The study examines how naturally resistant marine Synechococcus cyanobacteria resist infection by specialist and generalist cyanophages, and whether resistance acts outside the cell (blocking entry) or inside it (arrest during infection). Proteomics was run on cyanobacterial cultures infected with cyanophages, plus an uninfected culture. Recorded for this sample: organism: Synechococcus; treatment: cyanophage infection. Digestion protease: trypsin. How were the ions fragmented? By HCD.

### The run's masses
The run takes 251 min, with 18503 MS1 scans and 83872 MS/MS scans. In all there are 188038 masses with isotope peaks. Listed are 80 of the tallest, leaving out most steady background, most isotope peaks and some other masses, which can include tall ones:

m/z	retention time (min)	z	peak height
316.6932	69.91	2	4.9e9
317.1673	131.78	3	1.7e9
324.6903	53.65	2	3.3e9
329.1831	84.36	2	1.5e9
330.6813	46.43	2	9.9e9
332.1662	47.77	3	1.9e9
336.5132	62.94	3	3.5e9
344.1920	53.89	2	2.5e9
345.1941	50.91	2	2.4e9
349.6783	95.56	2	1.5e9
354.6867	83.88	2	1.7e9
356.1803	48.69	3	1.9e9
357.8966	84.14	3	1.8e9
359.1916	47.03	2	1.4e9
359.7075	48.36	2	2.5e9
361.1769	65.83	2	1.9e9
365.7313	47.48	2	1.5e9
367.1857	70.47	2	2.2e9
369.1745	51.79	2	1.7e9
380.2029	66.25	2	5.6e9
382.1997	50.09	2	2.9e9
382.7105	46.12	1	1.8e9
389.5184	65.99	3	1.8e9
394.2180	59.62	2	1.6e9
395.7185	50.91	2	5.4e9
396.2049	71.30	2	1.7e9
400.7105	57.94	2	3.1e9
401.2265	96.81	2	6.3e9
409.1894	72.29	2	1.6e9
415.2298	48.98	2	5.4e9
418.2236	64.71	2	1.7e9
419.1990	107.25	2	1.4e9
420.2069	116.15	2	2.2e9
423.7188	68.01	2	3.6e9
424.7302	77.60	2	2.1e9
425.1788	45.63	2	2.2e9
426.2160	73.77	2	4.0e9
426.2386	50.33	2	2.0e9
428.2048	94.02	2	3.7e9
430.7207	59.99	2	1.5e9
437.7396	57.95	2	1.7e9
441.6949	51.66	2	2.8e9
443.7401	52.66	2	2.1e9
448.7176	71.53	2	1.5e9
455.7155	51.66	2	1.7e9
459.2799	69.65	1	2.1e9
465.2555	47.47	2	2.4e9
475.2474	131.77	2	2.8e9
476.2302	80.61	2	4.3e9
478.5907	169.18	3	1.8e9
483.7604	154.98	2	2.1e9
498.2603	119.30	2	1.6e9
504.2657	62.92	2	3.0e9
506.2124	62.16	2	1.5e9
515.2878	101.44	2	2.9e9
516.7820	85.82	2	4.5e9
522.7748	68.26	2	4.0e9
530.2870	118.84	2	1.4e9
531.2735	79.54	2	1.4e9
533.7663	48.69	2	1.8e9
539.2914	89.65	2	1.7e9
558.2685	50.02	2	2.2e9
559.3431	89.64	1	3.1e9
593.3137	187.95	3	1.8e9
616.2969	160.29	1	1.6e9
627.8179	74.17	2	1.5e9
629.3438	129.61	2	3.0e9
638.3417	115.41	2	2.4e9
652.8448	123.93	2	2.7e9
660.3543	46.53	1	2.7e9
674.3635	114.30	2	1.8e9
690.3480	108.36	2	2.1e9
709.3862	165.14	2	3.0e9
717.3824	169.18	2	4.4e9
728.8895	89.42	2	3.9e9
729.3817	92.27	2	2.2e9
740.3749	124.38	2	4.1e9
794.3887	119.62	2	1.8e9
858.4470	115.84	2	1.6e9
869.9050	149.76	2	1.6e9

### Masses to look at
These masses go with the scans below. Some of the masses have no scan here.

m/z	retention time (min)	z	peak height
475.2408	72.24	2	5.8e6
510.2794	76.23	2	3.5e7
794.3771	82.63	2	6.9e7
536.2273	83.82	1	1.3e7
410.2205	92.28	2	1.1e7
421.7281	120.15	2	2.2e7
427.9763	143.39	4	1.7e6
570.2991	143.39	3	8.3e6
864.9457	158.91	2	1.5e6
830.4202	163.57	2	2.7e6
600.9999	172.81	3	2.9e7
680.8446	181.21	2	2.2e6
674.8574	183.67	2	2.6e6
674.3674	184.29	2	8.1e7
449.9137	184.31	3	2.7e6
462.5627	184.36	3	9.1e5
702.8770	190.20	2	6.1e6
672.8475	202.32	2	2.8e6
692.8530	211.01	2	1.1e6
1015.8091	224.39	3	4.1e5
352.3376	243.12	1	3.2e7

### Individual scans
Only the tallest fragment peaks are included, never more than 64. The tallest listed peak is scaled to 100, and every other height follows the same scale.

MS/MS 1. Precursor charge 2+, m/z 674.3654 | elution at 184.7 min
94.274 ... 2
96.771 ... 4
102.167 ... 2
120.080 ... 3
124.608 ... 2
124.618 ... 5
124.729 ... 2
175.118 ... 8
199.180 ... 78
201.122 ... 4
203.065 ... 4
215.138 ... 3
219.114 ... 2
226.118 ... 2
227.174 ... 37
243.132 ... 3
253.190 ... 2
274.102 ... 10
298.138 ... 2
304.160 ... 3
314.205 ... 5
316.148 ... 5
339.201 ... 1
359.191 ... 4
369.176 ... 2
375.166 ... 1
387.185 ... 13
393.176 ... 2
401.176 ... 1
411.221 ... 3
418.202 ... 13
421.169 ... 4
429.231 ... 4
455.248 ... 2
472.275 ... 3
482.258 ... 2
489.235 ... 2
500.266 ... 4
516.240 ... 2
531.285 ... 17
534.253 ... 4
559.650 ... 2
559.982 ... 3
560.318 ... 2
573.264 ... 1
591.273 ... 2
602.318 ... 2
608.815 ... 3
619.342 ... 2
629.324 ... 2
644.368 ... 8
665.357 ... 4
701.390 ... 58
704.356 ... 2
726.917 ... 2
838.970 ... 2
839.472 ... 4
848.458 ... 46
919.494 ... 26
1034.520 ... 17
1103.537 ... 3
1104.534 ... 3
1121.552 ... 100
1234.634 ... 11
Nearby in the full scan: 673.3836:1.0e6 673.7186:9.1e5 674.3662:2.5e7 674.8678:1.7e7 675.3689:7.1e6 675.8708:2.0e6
Ranking:
#1 ILSDAFGLINER, very high, 99%
Fragment assignments: 120.080 immonium F; 175.118 y1; 199.180 a2; 201.122 internal LS; 203.065 internal SD; 227.174 b2; 274.102 internal SDA; 298.138 internal LSD-H2O; 304.160 y2; 314.205 b3; 316.148 internal LSD; 387.185 internal LSDA; 401.176 y3-NH3; 411.221 b4-H2O; 418.202 y3; 421.169 internal SDAF; 429.231 b4; 472.275 a5; 482.258 b5-H2O; 500.266 b5; 531.285 y4; 608.815 y11-H2O^2+; 629.324 b6-H2O; 644.368 y5; 665.357 precursor-H2O^2+; 701.390 y6; 704.356 b7; 848.458 y7; 919.494 y8; 1034.520 y9; 1103.537 y10-H2O; 1104.534 y10-NH3; 1121.552 y10; 1234.634 y11

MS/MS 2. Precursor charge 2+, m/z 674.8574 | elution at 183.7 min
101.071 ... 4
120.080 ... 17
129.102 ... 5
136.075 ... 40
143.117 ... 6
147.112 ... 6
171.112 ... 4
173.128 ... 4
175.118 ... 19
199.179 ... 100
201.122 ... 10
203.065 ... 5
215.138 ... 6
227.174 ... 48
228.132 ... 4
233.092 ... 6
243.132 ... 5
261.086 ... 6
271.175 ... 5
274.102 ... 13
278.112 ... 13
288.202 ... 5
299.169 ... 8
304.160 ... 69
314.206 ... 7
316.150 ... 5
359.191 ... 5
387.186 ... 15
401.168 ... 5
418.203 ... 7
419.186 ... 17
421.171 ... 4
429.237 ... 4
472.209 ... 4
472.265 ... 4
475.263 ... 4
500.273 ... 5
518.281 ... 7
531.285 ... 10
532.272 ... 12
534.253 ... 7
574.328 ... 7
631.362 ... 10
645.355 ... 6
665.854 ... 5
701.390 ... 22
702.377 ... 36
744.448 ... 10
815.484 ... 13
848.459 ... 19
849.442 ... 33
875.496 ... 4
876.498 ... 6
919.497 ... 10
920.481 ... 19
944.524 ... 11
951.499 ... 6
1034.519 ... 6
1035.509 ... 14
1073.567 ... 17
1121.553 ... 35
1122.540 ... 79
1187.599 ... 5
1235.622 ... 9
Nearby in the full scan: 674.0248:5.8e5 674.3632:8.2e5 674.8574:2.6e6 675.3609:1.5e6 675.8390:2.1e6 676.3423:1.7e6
Relative to scan 1, the neutral mass is about 0.98 Da heavier. Shared peaks include that scan's b2, b3, b4, b5, y1 and y2. Moved by the same mass: that scan's y3 to 419.186, y4 to 532.272, y5 to 645.355, y6 to 702.377, y7 to 849.442.
Ranking:
#1 ILSDAFGLIN(deam)ER, very high, 99%
Fragment assignments: 120.080 immonium F; 143.117 internal GL-CO; 171.112 internal GL; 173.128 internal LS-CO; 175.118 y1; 199.179 a2; 201.122 internal LS; 203.065 internal SD; 227.174 b2; 274.102 internal SDA; 304.160 y2; 314.206 b3; 316.150 internal LSD; 387.186 internal LSDA; 419.186 y3; 421.171 internal SDAF; 429.237 b4; 500.273 b5; 532.272 y4; 645.355 y5; 665.854 precursor-H2O^2+; 702.377 y6; 849.442 y7; 920.481 y8; 1035.509 y9; 1122.540 y10; 1235.622 y11

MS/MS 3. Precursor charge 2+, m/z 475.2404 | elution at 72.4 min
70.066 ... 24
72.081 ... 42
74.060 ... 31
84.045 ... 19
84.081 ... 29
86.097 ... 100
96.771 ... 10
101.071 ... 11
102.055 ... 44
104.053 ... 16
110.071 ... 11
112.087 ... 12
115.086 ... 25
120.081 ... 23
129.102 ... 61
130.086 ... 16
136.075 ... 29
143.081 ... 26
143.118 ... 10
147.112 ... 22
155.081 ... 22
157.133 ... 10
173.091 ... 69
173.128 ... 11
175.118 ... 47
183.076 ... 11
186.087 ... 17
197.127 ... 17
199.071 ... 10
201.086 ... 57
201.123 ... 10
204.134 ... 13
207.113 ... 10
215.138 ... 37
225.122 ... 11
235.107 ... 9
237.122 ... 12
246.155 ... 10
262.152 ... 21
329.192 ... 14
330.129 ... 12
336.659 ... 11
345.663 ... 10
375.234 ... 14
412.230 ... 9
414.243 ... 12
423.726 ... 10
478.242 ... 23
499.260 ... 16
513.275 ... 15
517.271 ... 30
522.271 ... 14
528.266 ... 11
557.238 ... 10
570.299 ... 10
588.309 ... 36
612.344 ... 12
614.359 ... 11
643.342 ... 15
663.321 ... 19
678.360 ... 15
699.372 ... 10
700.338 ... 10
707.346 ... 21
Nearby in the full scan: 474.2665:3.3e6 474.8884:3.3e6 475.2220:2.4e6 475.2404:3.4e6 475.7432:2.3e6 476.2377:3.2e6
Ranking:
#1 ELGQM(ox)ISR, high, 85%
#2 AAESLGVM(ox)R, very low, 10%
Fragment assignments (best match): 84.045 immonium E-H2O; 86.097 immonium L/I; 101.071 immonium Q; 102.055 a1; 104.053 immonium M; 112.087 immonium R-NH3; 175.118 y1; 215.138 a2; 225.122 b2-H2O; 262.152 y2; 345.663 y6-NH3^2+; 375.234 y3; 522.271 y4; 557.238 b5-H2O; 707.346 y6

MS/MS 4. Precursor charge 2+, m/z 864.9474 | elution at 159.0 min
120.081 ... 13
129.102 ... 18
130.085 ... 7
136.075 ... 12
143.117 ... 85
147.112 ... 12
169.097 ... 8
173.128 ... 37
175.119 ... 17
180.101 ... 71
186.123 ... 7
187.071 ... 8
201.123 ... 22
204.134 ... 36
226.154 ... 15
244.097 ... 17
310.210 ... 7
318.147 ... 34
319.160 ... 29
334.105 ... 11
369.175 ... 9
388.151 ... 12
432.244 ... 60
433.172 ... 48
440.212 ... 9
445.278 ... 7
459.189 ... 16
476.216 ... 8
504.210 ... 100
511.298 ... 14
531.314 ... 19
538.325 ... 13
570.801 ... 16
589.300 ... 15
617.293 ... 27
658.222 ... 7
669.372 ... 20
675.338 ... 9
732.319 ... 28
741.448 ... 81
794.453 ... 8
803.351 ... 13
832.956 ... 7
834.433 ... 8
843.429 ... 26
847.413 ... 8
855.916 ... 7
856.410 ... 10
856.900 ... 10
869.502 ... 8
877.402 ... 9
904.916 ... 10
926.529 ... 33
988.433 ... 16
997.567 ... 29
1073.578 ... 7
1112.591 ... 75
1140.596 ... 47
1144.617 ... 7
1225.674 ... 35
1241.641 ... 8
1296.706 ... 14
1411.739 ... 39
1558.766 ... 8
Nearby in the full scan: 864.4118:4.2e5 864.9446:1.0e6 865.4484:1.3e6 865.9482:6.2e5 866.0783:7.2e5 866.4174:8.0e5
Ranking:
#1 (cam)-LM(ox)DAIDAGQPLVLDGK, high, 85%
#2 another sequence or form, very low, 15%
Fragment assignments: 129.102 y1-H2O; 130.085 y1-NH3; 143.117 a1; 147.112 y1; 186.123 y2-H2O; 187.071 internal DA; 204.134 y2; 310.210 internal PLV; 318.147 b2; 319.160 y3; 334.105 internal M(ox)DA; 369.175 b3-CH4SO; 432.244 y4; 433.172 b3; 440.212 b4-CH4SO; 476.216 a4; 504.210 b4; 531.314 y5; 538.325 internal PLVLD; 589.300 a5; 617.293 b5; 732.319 b6; 741.448 y7; 803.351 b7; 869.502 y8; 926.529 y9; 988.433 b9; 997.567 y10; 1112.591 y11; 1225.674 y12; 1296.706 y13; 1411.739 y14; 1558.766 y15

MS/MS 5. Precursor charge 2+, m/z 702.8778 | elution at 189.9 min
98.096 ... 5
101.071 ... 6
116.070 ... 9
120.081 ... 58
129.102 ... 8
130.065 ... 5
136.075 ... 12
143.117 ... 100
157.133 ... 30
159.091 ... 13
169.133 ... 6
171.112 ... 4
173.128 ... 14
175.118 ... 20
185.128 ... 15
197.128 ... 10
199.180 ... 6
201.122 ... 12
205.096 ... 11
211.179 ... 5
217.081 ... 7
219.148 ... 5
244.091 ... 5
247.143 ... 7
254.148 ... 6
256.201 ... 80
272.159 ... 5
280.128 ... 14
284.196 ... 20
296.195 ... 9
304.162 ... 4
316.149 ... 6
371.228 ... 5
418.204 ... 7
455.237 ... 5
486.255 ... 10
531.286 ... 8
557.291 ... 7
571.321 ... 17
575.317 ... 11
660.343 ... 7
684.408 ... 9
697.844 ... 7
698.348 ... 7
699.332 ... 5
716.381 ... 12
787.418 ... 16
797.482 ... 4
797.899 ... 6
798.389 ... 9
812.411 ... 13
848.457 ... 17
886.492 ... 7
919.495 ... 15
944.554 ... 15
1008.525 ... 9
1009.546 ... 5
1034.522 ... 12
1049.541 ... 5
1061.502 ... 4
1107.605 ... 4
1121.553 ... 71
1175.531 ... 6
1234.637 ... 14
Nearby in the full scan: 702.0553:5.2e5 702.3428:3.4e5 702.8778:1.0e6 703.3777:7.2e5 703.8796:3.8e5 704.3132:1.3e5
Against scan 1, this peptide measures about 57.02 Da heavier. Recurring here: that scan's y2, y3, y4, y7, y8, y9, y10 and y11. Shifted by that mass: that scan's b2 to 284.196, b3 to 371.228, b4 to 486.255, b5 to 557.291.
Ranking:
#1 (cam)-ILSDAFGLINER, high, 85%
#2 another sequence or form, very low, 15%
Fragment assignments: 120.081 immonium F; 143.117 a1; 171.112 b1; 173.128 internal LS-CO; 175.118 y1; 201.122 internal LS; 205.096 internal FG; 244.091 internal NE; 256.201 a2; 284.196 b2; 304.162 y2; 316.149 internal LSD; 371.228 b3; 418.204 y3; 486.255 b4; 531.286 y4; 557.291 b5; 848.457 y7; 919.495 y8; 1034.522 y9; 1121.553 y10; 1234.637 y11

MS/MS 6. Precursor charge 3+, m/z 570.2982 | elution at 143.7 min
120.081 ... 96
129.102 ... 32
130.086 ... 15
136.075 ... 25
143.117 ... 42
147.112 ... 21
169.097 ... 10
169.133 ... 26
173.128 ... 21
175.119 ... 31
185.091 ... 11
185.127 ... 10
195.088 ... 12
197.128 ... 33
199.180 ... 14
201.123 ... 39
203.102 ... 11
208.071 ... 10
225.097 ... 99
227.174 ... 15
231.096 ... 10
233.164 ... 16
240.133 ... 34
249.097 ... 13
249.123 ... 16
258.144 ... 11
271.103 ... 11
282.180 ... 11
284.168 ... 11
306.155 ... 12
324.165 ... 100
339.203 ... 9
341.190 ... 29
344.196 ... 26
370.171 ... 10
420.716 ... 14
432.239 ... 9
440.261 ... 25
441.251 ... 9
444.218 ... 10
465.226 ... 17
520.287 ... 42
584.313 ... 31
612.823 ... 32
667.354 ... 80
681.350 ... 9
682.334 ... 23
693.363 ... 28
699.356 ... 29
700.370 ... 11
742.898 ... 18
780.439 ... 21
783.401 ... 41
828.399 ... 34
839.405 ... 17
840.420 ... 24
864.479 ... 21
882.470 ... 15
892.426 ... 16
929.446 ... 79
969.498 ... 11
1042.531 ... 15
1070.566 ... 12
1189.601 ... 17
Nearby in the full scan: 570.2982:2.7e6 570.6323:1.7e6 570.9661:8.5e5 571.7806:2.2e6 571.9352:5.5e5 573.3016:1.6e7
Ranking:
#1 SHVPVFITEQMVGHK, very high, 99%
Fragment assignments: 120.081 immonium F; 129.102 y1-H2O; 130.086 y1-NH3; 147.112 y1; 169.133 internal VP-CO; 195.088 internal GH; 197.128 internal VP; 203.102 internal TE-CO; 225.097 b2; 231.096 internal TE; 284.168 y2; 306.155 b3-H2O; 324.165 b3; 341.190 y3; 344.196 internal PVF; 432.239 b8-H2O^2+; 440.261 y4; 441.251 b8^2+; 465.226 y8^2+; 520.287 b5; 667.354 b6; 682.334 y6-NH3; 693.363 y12^2+; 699.356 y6; 742.898 y13^2+; 780.439 b7; 828.399 y7; 929.446 y8; 1042.531 y9; 1189.601 y10

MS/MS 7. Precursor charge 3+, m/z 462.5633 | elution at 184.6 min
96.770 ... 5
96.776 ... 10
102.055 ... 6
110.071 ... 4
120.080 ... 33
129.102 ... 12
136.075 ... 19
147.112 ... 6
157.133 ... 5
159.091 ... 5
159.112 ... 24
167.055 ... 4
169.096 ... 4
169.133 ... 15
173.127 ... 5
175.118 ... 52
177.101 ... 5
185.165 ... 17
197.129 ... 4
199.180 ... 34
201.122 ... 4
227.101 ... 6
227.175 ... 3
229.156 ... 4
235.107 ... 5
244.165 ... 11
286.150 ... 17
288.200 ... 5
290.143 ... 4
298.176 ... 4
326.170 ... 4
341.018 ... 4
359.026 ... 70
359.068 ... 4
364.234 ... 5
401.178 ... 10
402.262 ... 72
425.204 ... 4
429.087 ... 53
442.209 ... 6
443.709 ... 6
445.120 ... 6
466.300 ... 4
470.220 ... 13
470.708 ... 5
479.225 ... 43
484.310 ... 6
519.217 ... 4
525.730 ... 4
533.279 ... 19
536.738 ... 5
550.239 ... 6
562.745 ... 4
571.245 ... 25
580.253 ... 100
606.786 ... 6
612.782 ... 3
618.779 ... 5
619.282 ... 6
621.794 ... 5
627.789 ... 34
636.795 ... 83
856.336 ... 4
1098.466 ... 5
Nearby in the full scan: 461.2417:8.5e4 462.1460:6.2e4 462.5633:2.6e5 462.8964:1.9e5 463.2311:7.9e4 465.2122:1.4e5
Ranking:
#1 ILSDAFGLINER plus a calcium ion in place of two protons (+37.947 Da), site not determined, moderate, 80%
#2 another sequence or form, very low, 20%
Fragment assignments: 120.080 immonium F; 173.127 internal LS-CO; 175.118 y1; 199.180 a2; 201.122 internal LS; 227.175 b2; 443.709 y7^2+; 470.220 y8-H2O^2+; 470.708 y8-NH3^2+; 479.225 y8^2+; 536.738 y9^2+; 571.245 y10-H2O^2+; 580.253 y10^2+; 627.789 y11-H2O^2+; 636.795 y11^2+

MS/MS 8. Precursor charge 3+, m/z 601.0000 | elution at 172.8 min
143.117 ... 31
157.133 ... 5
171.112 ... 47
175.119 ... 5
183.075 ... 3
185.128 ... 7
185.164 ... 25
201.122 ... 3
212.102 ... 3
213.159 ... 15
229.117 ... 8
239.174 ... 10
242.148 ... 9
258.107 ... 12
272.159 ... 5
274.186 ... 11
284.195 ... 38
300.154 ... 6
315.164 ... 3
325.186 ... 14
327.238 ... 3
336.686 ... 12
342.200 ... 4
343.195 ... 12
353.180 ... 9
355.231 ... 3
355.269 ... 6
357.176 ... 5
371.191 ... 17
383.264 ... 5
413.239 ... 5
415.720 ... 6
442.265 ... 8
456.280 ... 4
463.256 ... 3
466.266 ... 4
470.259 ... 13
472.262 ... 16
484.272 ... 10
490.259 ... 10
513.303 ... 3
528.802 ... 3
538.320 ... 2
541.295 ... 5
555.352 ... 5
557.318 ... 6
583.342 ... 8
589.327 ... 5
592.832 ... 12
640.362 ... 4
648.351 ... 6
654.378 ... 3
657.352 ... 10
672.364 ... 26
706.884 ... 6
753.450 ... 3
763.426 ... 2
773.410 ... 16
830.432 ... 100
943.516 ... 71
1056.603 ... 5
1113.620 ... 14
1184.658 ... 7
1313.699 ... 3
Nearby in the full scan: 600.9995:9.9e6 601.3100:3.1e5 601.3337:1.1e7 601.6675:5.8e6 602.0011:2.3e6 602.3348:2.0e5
Ranking: no confident match

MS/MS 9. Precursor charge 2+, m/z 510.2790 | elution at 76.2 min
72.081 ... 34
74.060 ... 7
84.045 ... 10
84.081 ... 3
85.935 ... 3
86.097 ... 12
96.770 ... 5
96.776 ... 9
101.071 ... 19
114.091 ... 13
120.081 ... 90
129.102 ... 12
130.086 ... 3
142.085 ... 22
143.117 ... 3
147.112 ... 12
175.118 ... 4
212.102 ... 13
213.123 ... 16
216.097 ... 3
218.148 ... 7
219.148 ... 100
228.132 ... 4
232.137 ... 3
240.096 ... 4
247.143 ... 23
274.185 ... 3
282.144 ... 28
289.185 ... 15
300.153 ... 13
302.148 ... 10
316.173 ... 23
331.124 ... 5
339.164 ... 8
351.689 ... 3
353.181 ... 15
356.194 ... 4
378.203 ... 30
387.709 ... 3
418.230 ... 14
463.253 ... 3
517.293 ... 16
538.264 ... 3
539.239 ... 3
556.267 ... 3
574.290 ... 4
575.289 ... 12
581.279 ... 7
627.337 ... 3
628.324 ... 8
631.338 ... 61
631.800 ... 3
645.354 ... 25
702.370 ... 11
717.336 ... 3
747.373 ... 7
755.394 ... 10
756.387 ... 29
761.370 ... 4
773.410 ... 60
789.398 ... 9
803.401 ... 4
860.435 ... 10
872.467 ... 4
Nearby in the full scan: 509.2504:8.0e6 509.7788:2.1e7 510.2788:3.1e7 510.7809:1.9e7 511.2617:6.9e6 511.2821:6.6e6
Ranking:
#1 FVQQVEAAK, very high, 99%
Fragment assignments: 72.081 immonium V; 84.045 immonium E-H2O; 84.081 immonium K-NH3; 101.071 immonium Q; 120.081 immonium F; 129.102 y1-H2O; 130.086 y1-NH3; 147.112 y1; 218.148 y2; 219.148 a2; 228.132 internal VQ; 247.143 b2; 282.144 internal VEA-H2O; 289.185 y3; 300.153 internal VEA; 378.203 y7-H2O^2+; 418.230 y4; 517.293 y5; 627.337 y6-H2O; 628.324 y6-NH3; 645.354 y6; 755.394 y7-H2O; 756.387 y7-NH3; 773.410 y7

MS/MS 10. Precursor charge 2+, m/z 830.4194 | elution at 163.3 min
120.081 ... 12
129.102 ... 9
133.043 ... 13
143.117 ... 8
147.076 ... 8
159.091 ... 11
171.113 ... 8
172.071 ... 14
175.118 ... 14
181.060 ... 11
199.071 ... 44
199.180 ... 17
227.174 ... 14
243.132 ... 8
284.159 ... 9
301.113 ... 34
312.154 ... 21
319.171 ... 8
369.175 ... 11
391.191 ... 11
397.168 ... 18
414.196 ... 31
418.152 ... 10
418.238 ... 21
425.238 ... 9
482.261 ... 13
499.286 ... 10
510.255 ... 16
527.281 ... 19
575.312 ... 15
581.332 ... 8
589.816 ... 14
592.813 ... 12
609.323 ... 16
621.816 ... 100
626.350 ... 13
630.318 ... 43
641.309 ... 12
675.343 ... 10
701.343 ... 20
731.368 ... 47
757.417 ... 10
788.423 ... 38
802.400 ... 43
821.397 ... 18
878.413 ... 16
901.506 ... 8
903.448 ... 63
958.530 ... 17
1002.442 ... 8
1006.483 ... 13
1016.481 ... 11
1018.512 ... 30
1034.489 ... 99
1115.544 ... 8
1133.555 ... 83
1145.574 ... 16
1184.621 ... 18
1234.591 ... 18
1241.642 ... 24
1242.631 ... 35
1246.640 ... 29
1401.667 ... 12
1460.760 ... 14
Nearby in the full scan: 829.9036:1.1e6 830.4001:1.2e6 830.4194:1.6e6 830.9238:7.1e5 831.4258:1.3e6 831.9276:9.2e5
Ranking:
#1 GNELLVMTATPDVGSR, very high, 99%
Fragment assignments: 172.071 b2; 175.118 y1; 199.180 internal LL-CO; 227.174 internal LL; 243.132 internal EL; 301.113 b3; 312.154 internal PDV; 319.171 y3; 369.175 internal PDVG; 397.168 b4-NH3; 414.196 b4; 418.238 y4; 499.286 a5; 510.255 b5-NH3; 527.281 b5; 609.323 b6-NH3; 626.350 b6; 630.318 y6; 731.368 y7; 802.400 y8; 903.448 y9; 1016.481 y10-H2O; 1034.489 y10; 1115.544 y11-H2O; 1133.555 y11; 1246.640 y12

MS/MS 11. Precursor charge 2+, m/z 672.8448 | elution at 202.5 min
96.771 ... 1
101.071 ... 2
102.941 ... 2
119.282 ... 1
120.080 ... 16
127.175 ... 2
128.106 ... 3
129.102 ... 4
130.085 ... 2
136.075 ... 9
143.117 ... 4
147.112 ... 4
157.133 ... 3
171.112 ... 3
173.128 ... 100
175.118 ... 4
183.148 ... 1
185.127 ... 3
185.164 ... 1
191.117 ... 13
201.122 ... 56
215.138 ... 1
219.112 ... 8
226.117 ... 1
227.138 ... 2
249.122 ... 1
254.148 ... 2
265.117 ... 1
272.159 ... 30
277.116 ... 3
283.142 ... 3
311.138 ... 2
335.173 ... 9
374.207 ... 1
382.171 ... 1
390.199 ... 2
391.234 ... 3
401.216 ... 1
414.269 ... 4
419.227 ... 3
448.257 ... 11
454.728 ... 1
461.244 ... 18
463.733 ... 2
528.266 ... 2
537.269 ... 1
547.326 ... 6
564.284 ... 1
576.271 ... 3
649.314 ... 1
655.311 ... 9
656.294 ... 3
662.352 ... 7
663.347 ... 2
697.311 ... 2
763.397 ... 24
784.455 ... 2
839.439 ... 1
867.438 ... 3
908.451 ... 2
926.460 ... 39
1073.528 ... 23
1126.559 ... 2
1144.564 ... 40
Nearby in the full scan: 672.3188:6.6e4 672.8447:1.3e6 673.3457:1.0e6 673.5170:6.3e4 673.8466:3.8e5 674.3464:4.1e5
Ranking:
#1 SIAFYTDVLGMK, very high, 99%
Fragment assignments: 120.080 immonium F; 129.102 y1-H2O; 130.085 y1-NH3; 136.075 immonium Y; 143.117 internal LG-CO; 147.112 y1; 157.133 internal IA-CO; 171.112 internal LG; 173.128 a2; 185.127 internal IA; 191.117 internal AF-CO; 201.122 b2; 219.112 internal AF; 254.148 b3-H2O; 265.117 internal YT; 272.159 b3; 283.142 internal FY-CO; 311.138 internal FY; 335.173 y3; 391.234 a4; 401.216 b4-H2O; 419.227 b4; 448.257 y4; 454.728 y8-H2O^2+; 463.733 y8^2+; 528.266 y9-H2O^2+; 537.269 y9^2+; 547.326 y5; 564.284 b5-H2O; 662.352 y6; 763.397 y7; 908.451 y8-H2O; 926.460 y8; 1073.528 y9; 1126.559 y10-H2O; 1144.564 y10

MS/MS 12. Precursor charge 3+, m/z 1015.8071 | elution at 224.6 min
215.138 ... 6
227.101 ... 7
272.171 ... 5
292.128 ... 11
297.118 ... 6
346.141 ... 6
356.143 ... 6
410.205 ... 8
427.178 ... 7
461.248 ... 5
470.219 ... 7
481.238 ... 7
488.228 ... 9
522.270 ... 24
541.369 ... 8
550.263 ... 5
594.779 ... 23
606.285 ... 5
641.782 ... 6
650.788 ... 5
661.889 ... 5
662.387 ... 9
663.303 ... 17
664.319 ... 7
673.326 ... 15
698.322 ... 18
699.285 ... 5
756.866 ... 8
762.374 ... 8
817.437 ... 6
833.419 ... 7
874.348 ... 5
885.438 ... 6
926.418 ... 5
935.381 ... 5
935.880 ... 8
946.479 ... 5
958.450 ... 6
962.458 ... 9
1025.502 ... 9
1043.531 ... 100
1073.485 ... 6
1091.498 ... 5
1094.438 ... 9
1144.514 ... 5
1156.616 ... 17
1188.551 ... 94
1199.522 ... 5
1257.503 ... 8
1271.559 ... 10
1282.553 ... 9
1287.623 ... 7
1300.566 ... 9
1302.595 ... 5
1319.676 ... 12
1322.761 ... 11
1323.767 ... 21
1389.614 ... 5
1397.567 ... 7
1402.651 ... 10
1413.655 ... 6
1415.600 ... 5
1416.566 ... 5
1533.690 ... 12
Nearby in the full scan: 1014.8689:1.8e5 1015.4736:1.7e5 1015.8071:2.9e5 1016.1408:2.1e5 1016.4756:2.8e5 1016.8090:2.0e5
Ranking:
#1 TIDGTPC(cam)EPVETLVMDVPEEAVGGC(cam)IEK, very high, 99%
Fragment assignments: 215.138 b2; 346.141 internal VMD; 356.143 internal PEE; 427.178 internal PEEA; 470.219 b5-H2O; 488.228 b5; 594.779 y11^2+; 606.285 y5; 663.303 y6; 762.374 y7; 833.419 y8; 874.348 b8; 962.458 y9; 1073.485 y10-H2O; 1091.498 y10; 1188.551 y11; 1199.522 b11; 1282.553 b12-H2O; 1287.623 y12; 1300.566 b12; 1402.651 y13; 1413.655 b13; 1533.690 y14

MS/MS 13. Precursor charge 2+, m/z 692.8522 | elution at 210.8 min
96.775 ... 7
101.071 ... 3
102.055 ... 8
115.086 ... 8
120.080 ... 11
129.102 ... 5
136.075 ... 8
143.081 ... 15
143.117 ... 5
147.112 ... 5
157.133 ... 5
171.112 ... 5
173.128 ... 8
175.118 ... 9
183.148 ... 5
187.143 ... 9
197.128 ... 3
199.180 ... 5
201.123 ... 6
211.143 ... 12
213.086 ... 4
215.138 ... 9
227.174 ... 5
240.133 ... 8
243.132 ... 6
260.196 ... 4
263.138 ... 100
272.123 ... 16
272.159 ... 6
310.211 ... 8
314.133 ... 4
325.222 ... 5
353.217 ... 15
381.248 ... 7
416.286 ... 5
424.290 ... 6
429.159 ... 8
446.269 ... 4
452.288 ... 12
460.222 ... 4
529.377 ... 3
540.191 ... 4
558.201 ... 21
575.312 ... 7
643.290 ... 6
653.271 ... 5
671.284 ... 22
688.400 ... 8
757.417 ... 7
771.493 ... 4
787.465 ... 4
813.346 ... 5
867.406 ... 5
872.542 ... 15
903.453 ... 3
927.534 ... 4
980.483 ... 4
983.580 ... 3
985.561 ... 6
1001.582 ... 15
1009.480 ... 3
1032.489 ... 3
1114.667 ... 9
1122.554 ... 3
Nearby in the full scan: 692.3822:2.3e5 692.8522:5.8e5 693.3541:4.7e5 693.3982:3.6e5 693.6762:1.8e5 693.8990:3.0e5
Ranking:
#1 AAPLVPDTDEIPF, very high, 99%
Fragment assignments: 102.055 immonium E; 115.086 a2; 120.080 immonium F; 143.081 b2; 240.133 b3; 263.138 y2; 310.211 internal PLV; 314.133 internal PDT; 325.222 a4; 353.217 b4; 381.248 internal APLV; 424.290 a5; 429.159 internal PDTD; 452.288 b5; 558.201 internal PDTDE; 671.284 internal PDTDEI; 1009.480 b10; 1032.489 y9; 1122.554 b11

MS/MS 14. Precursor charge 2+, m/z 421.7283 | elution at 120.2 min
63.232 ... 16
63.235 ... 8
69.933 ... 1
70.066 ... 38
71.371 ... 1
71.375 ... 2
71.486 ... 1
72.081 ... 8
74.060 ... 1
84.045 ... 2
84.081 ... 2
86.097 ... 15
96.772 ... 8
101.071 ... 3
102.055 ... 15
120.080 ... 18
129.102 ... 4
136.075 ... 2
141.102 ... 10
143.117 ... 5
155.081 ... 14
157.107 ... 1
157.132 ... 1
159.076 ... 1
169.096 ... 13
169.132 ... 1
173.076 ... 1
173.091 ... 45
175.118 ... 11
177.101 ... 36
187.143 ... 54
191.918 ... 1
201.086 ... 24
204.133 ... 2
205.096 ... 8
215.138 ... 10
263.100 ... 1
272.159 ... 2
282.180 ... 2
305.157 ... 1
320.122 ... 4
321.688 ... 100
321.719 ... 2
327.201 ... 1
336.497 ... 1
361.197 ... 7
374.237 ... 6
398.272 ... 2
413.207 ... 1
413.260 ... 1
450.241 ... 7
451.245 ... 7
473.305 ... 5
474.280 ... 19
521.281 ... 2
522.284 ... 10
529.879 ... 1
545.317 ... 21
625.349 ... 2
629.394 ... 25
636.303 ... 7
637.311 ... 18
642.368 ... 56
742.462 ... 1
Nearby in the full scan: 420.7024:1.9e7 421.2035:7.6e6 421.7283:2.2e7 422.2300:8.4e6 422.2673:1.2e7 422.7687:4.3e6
Ranking:
#1 AEPALWR, very high, 98%
Fragment assignments: 70.066 immonium P; 84.045 immonium E-H2O; 86.097 immonium L/I; 102.055 immonium E; 141.102 internal PA-CO; 157.107 y1-H2O; 169.096 internal PA; 173.091 a2; 175.118 y1; 201.086 b2; 282.180 internal PAL; 321.688 y5^2+; 361.197 y2; 474.280 y3; 545.317 y4; 642.368 y5
Probably mixed in: GFDAGAFR [z=2] - 205.096 b2; 320.122 b3; 450.241 y4; 521.281 y5; 636.303 y6

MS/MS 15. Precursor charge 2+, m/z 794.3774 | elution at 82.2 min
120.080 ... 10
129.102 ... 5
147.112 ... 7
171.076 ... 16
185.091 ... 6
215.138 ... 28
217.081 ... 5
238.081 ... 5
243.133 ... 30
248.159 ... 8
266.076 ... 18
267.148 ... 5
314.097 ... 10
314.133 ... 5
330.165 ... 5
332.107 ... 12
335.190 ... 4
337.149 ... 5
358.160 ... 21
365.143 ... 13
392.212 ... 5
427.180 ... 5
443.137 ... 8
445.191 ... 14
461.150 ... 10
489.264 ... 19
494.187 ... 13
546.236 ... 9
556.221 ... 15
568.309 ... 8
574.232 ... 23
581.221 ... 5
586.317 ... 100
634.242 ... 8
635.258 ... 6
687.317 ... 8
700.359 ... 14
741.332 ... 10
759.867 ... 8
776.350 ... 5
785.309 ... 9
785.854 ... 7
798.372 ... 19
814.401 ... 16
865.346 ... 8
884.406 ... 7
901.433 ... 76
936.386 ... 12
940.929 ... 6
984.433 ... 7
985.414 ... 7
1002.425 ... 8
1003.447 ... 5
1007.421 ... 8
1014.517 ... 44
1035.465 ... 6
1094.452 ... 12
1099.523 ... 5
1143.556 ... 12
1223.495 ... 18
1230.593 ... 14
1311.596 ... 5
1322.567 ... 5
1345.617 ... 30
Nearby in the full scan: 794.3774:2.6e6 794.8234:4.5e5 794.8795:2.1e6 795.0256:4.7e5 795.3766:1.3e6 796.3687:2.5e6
Ranking:
#1 IEDSEISNNPPGSTK, very high, 99%
Fragment assignments: 129.102 y1-H2O; 147.112 y1; 215.138 a2; 217.081 internal SE; 243.133 b2; 248.159 y2; 314.097 internal EDS-H2O; 330.165 a3; 332.107 internal EDS; 335.190 y3; 358.160 b3; 392.212 y4; 427.180 b4-H2O; 445.191 b4; 461.150 internal EDSE; 489.264 y5; 546.236 a5; 556.221 b5-H2O; 568.309 y6-H2O; 574.232 b5; 586.317 y6; 687.317 b6; 700.359 y7; 785.854 precursor-NH3^2+; 814.401 y8; 884.406 y9-NH3; 901.433 y9; 985.414 b9-NH3; 1002.425 b9; 1014.517 y10; 1143.556 y11; 1230.593 y12; 1345.617 y13

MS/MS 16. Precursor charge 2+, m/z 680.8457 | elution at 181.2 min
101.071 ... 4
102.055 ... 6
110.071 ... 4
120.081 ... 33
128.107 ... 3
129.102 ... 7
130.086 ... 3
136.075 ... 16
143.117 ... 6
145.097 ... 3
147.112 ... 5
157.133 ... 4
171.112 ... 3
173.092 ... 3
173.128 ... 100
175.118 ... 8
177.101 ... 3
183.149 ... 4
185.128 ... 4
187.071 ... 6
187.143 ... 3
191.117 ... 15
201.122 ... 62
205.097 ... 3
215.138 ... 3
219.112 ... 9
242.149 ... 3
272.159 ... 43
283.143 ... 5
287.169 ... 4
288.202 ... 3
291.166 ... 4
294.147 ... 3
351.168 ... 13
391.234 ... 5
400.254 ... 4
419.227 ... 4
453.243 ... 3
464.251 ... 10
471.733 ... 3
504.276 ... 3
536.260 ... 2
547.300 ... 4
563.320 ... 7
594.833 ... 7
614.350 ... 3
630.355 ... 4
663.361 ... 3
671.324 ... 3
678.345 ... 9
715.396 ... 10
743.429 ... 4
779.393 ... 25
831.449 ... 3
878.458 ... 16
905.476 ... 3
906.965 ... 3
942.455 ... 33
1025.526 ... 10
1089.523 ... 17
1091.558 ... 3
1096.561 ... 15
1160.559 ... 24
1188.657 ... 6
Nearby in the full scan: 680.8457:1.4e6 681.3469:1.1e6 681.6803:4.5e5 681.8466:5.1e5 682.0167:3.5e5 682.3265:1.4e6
Against scan 11, the neutral mass is about 16.00 Da heavier. Shared peaks include scan 11's b2, b3, b4 and y1. Moved by the same mass: scan 11's y3 to 351.168, y4 to 464.251, y5 to 563.320, y6 to 678.345, y7 to 779.393.
Ranking:
#1 SIAFYTDVLGM(ox)K, very high, 99%
Fragment assignments: 120.081 immonium F; 129.102 y1-H2O; 130.086 y1-NH3; 136.075 immonium Y; 143.117 internal LG-CO; 147.112 y1; 157.133 internal IA-CO; 171.112 internal LG; 173.128 a2; 185.128 internal IA; 191.117 internal AF-CO; 201.122 b2; 219.112 internal AF; 272.159 b3; 287.169 y3-CH4SO; 294.147 y2; 351.168 y3; 391.234 a4; 400.254 y4-CH4SO; 419.227 b4; 464.251 y4; 471.733 y8^2+; 536.260 y9-H2O^2+; 563.320 y5; 614.350 y6-CH4SO; 678.345 y6; 715.396 y7-CH4SO; 779.393 y7; 878.458 y8-CH4SO; 942.455 y8; 1025.526 y9-CH4SO; 1089.523 y9; 1096.561 y10-CH4SO; 1160.559 y10

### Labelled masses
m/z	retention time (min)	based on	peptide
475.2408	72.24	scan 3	ELGQM(ox)ISR
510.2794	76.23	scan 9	FVQQVEAAK
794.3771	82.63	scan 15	IEDSEISNNPPGSTK
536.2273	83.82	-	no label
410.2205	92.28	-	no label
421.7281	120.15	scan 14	AEPALWR
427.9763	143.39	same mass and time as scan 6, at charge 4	SHVPVFITEQMVGHK
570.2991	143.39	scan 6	SHVPVFITEQMVGHK
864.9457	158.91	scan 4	(cam)-LM(ox)DAIDAGQPLVLDGK
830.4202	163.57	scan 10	GNELLVMTATPDVGSR
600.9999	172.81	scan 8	no label
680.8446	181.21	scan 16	SIAFYTDVLGM(ox)K
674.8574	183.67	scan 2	ILSDAFGLIN(deam)ER
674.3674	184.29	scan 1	ILSDAFGLINER
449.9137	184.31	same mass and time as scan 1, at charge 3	ILSDAFGLINER
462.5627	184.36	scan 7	ILSDAFGLINER plus a calcium ion in place of two protons (+37.947 Da), site not determined (uncertain)
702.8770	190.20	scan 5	(cam)-ILSDAFGLINER
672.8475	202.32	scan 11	SIAFYTDVLGMK
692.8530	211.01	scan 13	AAPLVPDTDEIPF
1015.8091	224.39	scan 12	TIDGTPC(cam)EPVETLVMDVPEEAVGGC(cam)IEK
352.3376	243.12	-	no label